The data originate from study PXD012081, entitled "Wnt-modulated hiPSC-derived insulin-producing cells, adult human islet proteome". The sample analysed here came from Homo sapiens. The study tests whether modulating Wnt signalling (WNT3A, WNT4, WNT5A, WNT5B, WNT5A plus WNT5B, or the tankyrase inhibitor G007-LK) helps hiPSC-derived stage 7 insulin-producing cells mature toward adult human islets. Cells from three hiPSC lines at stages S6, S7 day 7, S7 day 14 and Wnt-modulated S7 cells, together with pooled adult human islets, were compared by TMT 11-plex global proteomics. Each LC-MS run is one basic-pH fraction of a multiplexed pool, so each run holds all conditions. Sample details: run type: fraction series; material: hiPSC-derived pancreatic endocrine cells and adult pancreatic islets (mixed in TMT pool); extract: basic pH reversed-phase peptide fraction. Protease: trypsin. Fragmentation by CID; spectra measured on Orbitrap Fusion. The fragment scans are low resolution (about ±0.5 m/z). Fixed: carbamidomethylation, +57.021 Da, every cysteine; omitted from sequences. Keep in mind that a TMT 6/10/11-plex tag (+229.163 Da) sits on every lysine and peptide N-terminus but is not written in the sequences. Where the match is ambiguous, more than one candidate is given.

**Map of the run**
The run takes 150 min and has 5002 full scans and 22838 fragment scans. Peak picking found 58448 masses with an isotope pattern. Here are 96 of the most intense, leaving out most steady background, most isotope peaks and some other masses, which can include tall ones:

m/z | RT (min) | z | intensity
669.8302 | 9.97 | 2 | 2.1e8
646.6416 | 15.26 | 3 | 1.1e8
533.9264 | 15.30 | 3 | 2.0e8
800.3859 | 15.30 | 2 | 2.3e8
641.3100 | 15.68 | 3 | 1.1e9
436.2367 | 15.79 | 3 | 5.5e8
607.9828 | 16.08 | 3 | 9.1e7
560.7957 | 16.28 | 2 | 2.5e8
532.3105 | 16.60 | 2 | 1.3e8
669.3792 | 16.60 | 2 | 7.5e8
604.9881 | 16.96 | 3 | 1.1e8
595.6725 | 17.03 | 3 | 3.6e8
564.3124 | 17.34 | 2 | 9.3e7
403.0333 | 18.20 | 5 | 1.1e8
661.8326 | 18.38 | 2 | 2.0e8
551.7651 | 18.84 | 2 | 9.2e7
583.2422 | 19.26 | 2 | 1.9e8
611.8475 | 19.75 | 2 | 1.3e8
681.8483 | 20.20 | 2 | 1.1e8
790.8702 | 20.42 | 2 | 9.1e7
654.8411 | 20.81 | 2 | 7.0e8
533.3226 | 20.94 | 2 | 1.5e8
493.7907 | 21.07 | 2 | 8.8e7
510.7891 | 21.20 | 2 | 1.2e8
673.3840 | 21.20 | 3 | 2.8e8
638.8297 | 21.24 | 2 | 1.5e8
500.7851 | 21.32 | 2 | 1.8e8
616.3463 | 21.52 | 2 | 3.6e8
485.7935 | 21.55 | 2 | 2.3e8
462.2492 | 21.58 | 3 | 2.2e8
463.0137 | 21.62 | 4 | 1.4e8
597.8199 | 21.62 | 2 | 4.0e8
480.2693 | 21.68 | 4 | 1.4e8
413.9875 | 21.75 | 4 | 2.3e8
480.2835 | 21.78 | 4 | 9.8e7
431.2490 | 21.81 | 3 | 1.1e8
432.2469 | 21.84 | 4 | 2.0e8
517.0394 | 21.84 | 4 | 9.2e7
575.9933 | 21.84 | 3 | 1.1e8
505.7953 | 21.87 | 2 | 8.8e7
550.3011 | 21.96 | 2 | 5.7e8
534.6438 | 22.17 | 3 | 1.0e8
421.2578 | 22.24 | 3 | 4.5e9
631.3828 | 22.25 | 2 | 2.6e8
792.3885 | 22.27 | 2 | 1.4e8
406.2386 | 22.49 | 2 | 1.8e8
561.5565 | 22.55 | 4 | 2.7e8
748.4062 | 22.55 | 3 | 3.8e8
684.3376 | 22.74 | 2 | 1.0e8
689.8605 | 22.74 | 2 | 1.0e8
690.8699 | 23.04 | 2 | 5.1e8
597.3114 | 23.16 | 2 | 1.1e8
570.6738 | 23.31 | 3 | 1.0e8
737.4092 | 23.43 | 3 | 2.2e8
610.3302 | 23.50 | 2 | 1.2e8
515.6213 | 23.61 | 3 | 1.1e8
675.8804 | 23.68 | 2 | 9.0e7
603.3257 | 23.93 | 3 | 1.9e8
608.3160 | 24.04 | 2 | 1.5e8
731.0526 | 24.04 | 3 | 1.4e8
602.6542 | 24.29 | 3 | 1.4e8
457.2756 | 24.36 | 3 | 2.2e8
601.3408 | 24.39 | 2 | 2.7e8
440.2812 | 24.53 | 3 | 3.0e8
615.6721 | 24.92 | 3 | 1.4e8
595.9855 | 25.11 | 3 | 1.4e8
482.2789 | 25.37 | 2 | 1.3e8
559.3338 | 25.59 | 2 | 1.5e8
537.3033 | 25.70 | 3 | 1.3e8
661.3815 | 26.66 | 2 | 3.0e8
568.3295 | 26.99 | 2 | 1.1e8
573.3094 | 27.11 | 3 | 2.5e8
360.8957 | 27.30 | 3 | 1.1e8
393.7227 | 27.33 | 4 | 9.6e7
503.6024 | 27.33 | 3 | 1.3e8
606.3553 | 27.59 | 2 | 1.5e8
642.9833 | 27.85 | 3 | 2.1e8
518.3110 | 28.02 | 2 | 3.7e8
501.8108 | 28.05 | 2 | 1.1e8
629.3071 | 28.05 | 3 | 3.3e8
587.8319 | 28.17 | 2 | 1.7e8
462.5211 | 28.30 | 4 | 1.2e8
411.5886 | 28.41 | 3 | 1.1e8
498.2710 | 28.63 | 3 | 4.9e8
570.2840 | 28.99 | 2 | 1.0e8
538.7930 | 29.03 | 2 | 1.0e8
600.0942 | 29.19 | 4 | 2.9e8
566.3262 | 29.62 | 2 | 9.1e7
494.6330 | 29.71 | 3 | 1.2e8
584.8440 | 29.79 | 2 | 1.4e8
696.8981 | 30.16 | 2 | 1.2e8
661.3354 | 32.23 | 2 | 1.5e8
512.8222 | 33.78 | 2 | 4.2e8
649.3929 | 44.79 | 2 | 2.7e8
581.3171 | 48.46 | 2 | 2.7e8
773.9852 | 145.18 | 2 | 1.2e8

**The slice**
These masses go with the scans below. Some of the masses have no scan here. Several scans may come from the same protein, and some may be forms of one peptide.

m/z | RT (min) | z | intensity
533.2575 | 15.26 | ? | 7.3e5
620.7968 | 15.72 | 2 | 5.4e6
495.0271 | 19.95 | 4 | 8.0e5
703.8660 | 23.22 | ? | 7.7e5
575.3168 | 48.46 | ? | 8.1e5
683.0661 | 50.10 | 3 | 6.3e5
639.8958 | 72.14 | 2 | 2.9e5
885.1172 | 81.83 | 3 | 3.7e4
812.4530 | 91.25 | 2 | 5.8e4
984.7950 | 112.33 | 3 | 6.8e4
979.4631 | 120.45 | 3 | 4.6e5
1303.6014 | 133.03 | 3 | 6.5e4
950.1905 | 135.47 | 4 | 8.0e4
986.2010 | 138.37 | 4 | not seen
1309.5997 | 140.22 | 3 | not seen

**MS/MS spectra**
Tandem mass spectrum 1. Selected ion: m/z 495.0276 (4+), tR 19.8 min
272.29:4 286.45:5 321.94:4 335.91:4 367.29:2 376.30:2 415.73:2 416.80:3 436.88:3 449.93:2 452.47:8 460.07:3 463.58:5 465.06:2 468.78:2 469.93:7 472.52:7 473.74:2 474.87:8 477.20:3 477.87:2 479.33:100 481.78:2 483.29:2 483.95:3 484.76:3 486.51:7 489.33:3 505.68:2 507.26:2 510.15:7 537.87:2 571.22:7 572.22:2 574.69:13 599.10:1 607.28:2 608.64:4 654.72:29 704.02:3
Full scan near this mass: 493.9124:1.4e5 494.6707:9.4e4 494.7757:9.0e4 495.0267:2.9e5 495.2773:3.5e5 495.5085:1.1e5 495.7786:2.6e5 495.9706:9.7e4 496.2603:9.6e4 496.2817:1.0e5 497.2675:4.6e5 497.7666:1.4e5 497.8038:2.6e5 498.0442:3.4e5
Peak identities:
y(1)	376.30
b(7)++	537.87
b(3)	571.22
b(3) isotope	572.22
y(6)++	574.69
y(7)++	654.72
y(8)++	704.02
Peptide: GM[+15.9949]HVCEDAVKK
Est. probability: 99%
Other candidates: none in contention

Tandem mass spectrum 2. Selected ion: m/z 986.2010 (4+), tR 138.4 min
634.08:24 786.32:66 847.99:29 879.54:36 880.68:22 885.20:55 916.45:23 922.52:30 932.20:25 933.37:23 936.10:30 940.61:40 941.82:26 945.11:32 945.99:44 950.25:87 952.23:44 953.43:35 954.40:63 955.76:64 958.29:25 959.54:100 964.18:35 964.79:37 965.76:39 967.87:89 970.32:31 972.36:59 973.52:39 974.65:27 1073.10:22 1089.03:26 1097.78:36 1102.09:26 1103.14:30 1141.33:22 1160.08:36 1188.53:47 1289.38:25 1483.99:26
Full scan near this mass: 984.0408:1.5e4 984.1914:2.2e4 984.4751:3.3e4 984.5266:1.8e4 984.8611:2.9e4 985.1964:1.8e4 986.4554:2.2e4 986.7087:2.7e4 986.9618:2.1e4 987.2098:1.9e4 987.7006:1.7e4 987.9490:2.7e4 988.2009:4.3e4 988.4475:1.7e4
Peak identities:
y(5)	634.08
b(5)	786.32
y(7)	847.99
y(14)++	945.11
y(8)-H2O	958.29
b(6)	972.36
b(6) isotope	973.52
y(18)++	1160.08
y(19)++	1188.53
y(11)	1289.38
b(22)++	1483.99
Peptide: DNLTLWTSDM[+31.9898]QGDGEEQNKEALQDVEDENQ
Est. probability: 20%
Other candidates: DNLTLW[+31.9898]TSDMQGDGEEQNKEALQDVEDENQ, probability 15%
Too few site-determining ions to place the modification firmly.

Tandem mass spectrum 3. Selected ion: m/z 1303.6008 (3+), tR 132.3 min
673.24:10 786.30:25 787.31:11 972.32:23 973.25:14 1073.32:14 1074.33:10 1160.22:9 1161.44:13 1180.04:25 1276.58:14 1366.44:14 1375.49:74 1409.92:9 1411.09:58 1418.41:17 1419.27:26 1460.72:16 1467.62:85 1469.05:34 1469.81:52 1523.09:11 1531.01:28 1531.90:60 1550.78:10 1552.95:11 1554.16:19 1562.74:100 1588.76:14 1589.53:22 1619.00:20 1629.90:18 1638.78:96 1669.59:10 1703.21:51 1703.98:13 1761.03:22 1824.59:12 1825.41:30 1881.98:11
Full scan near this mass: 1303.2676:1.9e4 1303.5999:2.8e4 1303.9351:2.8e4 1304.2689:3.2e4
Peak identities:
b(4)	673.24
b(5)	786.30
b(5) isotope	787.31
b(6)	972.32
b(6) isotope	973.25
b(7)	1073.32
b(7) isotope	1074.33
y(10)	1160.22
y(19)++	1180.04
b(20)++ or y(22)++	1375.49
b(21)++	1411.09
y(23)++	1418.41
b(22)++	1467.62
y(24)++	1469.05
b(23)++	1531.01
b(11)	1550.78
y(25)-H2O++	1552.95
b(24)++	1588.76
b(12)-H2O	1589.53
y(26)++	1619.00
y(27)++	1669.59
b(26)++	1703.21
b(28)++	1824.59
b(29)++	1881.98
Peptide: DNLTLWTSDM[+15.9949]QGDGEEQN[-17.0265]KEALQDVEDENQ
Est. probability: 15%
Other candidates: DNLTLWTSDM[+15.9949]QGDGEEQ[-17.0265]NKEALQDVEDENQ, probability 10%; DNLTLWTSDM[+15.9949]QGDGEEQNKEALQ[-17.0265]DVEDENQ, probability 5%
Too few site-determining ions to place the modification firmly.

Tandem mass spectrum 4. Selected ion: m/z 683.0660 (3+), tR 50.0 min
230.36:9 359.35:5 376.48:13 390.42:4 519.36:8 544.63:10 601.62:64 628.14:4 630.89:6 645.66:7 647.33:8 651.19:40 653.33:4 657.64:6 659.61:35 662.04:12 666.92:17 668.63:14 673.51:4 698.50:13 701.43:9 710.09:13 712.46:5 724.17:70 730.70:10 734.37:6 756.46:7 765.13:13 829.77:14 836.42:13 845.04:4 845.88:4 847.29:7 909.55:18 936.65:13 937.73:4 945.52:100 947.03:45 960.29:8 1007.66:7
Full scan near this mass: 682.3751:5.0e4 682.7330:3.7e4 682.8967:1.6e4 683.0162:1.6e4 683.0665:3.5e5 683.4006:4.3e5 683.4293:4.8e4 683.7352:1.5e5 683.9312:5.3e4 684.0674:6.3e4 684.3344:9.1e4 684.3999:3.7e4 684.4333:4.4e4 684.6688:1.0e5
Peak identities:
y(1)-NH3	359.35
y(1)	376.48
b(1)	390.42
b(2)	519.36
y(5)++	544.63
y(3)	601.62
b(3)	647.33
y(7)++	657.64
b(7)++	659.61
y(8)++	701.43
y(4)-H2O	712.46
b(8)++	724.17
y(4)	730.70
b(4)	734.37
y(9)++	765.13
y(10)++	829.77
b(10)++	836.42
Peptide: CEQSLLKEPQK
Est. probability: 99%
Other candidates: none in contention

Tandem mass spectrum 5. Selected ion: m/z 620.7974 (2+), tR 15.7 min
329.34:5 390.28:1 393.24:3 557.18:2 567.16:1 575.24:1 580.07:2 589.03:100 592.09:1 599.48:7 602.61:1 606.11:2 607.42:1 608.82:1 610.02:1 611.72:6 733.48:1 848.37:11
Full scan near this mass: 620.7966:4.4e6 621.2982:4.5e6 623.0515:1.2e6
Peak identities:
y(3)	393.24
precursor-H2O++	611.72
b(5)	848.37
Peptide: CTELDM[+15.9949]AR
Est. probability: 90%
Other candidates: none in contention

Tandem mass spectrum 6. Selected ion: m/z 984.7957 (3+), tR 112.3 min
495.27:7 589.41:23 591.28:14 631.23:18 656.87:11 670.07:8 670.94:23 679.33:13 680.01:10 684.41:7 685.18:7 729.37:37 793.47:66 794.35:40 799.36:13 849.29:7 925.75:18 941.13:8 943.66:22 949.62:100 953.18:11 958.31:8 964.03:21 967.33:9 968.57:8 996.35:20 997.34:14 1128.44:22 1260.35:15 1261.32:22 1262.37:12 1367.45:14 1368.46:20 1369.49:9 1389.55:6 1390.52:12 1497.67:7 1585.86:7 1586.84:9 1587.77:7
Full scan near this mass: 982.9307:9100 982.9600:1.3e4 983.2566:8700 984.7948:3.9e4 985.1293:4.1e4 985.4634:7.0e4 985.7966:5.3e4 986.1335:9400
Peak identities: -
Peptide: no reliable match

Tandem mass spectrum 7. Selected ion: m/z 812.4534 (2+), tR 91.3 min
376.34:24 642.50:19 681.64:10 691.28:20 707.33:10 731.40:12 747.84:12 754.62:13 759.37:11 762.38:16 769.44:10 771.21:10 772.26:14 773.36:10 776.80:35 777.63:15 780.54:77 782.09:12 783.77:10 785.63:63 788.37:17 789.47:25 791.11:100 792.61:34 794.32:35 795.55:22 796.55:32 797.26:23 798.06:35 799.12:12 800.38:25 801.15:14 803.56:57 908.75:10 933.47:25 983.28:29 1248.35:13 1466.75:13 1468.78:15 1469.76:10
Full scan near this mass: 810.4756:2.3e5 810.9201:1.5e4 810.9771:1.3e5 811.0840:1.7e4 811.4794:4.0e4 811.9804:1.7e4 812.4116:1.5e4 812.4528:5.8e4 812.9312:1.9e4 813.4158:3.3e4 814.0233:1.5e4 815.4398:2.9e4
Peak identities:
y(1)	376.34
y(3)	691.28
b(5)	707.33
precursor-H2O++	803.56
b(7)	933.47
Peptide: DSSTSLIWEK
Est. probability: 90%
Other candidates: none in contention

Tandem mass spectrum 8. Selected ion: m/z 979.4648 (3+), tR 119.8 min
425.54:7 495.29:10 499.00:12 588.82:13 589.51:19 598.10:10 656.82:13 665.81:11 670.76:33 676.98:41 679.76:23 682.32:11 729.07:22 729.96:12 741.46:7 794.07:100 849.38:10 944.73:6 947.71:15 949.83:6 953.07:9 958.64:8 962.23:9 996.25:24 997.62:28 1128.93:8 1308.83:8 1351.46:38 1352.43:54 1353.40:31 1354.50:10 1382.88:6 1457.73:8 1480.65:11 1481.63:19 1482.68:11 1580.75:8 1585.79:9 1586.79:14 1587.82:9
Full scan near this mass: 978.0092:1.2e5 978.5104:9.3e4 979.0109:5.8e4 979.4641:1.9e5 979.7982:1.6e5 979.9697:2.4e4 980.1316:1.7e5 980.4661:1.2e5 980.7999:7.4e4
Peak identities:
b(5)++	425.54
b(2)	495.29
b(6)++	499.00
b(8)++	598.10
b(9)++	679.76
y(5)	682.32
b(10)++	729.07
b(5)	849.38
b(14)++	949.83
y(11)	1351.46
y(12)	1480.65
b(11)	1585.79
Peptide: HQPQEFPTYVEPTNDEICEAFR
Est. probability: 90%
Other candidates: none in contention

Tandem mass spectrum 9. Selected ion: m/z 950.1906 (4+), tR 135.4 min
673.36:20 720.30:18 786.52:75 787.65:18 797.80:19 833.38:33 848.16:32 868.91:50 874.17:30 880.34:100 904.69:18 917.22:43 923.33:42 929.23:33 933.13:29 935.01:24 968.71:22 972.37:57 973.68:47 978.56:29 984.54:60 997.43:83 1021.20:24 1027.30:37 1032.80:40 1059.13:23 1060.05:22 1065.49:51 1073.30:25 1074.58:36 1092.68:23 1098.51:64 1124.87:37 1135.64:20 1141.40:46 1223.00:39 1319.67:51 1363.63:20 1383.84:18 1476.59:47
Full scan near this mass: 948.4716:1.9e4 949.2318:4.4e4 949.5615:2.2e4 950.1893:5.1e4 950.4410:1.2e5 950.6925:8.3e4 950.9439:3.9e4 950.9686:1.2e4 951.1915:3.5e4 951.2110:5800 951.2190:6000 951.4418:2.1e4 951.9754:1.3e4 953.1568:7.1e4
Peak identities:
b(4)	673.36
y(6)	720.30
b(5)	786.52
b(5) isotope	787.65
y(7)	848.16
b(6)	972.37
b(7)	1073.30
b(17)-H2O++	1074.58
y(18)++	1124.87
y(21)++	1319.67
b(20)++	1383.84
Peptide: DNLTLWTSDM[+15.9949]QGDGEEQNKEALQDVEDEN
Est. probability: 80%
Other candidates: DNLTLW[+15.9949]TSDMQGDGEEQNKEALQDVEDEN, probability 5%
Too few site-determining ions to place the modification firmly.

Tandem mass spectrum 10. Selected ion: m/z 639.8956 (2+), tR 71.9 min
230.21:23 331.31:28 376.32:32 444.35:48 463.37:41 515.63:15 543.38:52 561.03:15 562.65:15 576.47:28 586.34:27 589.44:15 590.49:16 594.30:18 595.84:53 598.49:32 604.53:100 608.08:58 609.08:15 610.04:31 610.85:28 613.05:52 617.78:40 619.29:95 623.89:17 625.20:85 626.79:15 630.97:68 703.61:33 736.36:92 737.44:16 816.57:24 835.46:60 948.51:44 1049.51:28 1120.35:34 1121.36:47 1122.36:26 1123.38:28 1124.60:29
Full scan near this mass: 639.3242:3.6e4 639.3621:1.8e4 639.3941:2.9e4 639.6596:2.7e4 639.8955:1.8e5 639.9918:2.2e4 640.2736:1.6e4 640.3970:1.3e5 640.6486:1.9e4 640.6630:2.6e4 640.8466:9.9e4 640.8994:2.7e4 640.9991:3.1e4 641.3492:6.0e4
Peak identities:
b(1)	331.31
y(1)	376.32
b(2)	444.35
y(2)	463.37
b(3)	543.38
y(3)	576.47
precursor-H2O++	630.97
y(4)	736.36
y(4) isotope	737.44
b(5)	816.57
y(5)	835.46
y(6)	948.51
Peptide: TLVCLSK
Est. probability: 99%
Other candidates: none in contention

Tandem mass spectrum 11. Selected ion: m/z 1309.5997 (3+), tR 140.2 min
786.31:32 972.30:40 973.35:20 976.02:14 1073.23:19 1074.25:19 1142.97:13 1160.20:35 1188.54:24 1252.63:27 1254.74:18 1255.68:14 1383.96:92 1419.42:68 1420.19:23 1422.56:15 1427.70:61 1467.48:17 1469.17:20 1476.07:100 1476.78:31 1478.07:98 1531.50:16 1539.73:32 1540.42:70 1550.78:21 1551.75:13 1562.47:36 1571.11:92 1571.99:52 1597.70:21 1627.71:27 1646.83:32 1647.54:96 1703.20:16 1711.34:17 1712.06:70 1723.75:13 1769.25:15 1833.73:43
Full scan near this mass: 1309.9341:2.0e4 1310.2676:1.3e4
Peak identities:
b(5)	786.31
b(6)	972.30
b(6) isotope	973.35
y(8)	976.02
b(7)	1073.23
y(16)++	1074.25
y(10) or y(18)++	1160.20
y(19)++	1188.54
y(20)++	1252.63
y(22)++ or b(20)++	1383.96
b(21)++	1419.42
b(10)	1422.56
y(23)++	1427.70
b(22)-NH3++ or b(22)-H2O++	1467.48
y(24)-H2O++	1469.17
b(22)++	1476.07
y(24)++	1478.07
b(23)-NH3++ or b(23)-H2O++	1531.50
b(23)++	1540.42
y(25)++	1571.11
b(24)++	1597.70
y(26)++	1627.71
b(25)++	1647.54
b(26)-NH3++ or b(26)-H2O++	1703.20
b(26)++	1712.06
b(13)	1723.75
b(27)++	1769.25
b(28)++	1833.73
Peptide: DNLTLWTSDM[+15.9949]Q[+0.9840]GDGEEQNKEALQDVEDENQ
Est. probability: 45%
Other candidates: DNLTLWTSDM[+15.9949]QGDGEEQN[+0.9840]KEALQDVEDENQ, probability 40%; DNLTLWTSDM[+15.9949]QGDGEEQ[+0.9840]NKEALQDVEDENQ, probability 5%; DN[+0.9840]LTLWTSDM[+15.9949]QGDGEEQNKEALQDVEDENQ, probability 5%
Too few site-determining ions to place the modification firmly.

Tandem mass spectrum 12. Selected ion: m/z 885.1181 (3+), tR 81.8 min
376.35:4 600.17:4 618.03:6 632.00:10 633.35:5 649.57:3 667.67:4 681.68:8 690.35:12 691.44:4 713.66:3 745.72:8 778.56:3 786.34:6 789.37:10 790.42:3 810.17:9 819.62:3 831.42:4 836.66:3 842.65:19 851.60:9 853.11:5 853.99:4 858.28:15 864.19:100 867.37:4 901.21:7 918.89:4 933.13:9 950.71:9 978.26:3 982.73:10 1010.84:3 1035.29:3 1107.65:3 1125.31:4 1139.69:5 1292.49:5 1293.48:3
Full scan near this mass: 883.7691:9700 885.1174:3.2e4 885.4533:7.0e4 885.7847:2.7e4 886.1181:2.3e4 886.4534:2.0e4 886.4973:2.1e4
Peak identities:
y(1)	376.35
b(10)++	632.00
y(3)	633.35
b(11)++	681.68
y(4)	690.35
y(4) isotope	691.44
b(12)++	745.72
y(5)	789.37
y(5) isotope	790.42
b(13)++	810.17
b(7)	831.42
b(15)++	933.13
b(16)++	982.73
b(19)++	1139.69
y(9)	1292.49
y(9) isotope	1293.48
Peptide: LSSGGAEM[+15.9949]FHVQEM[+15.9949]VVGQEK
Est. probability: 99%
Other candidates: none in contention

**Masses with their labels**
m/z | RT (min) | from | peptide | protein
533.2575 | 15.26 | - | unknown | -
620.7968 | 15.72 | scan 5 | CTELDM[+15.9949]AR | ITGA9
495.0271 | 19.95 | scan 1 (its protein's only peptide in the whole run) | GM[+15.9949]HVCEDAVKK | NUMBL (rests on one peptide)
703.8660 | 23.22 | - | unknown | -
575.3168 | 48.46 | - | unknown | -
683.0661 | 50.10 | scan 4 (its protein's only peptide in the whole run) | CEQSLLKEPQK | NCDN (rests on one peptide)
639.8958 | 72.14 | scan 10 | TLVCLSK | COG3
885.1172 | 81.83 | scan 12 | LSSGGAEM[+15.9949]FHVQEM[+15.9949]VVGQEK | ITGA9
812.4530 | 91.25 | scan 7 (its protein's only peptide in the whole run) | DSSTSLIWEK | FMN2 (rests on one peptide)
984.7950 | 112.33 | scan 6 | unknown | -
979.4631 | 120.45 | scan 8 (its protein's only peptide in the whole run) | HQPQEFPTYVEPTNDEICEAFR | GC (rests on one peptide)
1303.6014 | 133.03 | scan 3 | DNLTLWTSDM[+15.9949]QGDGEEQN[-17.0265]KEALQDVEDENQ (only a guess) | YWHAE, if the peptide is right
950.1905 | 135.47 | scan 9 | DNLTLWTSDM[+15.9949]QGDGEEQNKEALQDVEDEN (site uncertain) | YWHAE
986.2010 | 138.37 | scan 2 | DNLTLWTSDM[+31.9898]QGDGEEQNKEALQDVEDENQ (only a guess) | YWHAE, if the peptide is right
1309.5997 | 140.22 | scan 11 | DNLTLWTSDM[+15.9949]Q[+0.9840]GDGEEQNKEALQDVEDENQ (site uncertain) | YWHAE

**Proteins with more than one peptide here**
- Scans 5 and 12: 2 peptides of Integrin alpha-9 (ITGA9, Q13797). These scans cover residues 97-104 and 833-852 of its 1035 residues.
- Scans 9 and 11: 2 peptides of 14-3-3 protein epsilon (YWHAE, P62258). These scans cover residues 226-255 of its 255 residues. Scans 2 and 3 may belong here too.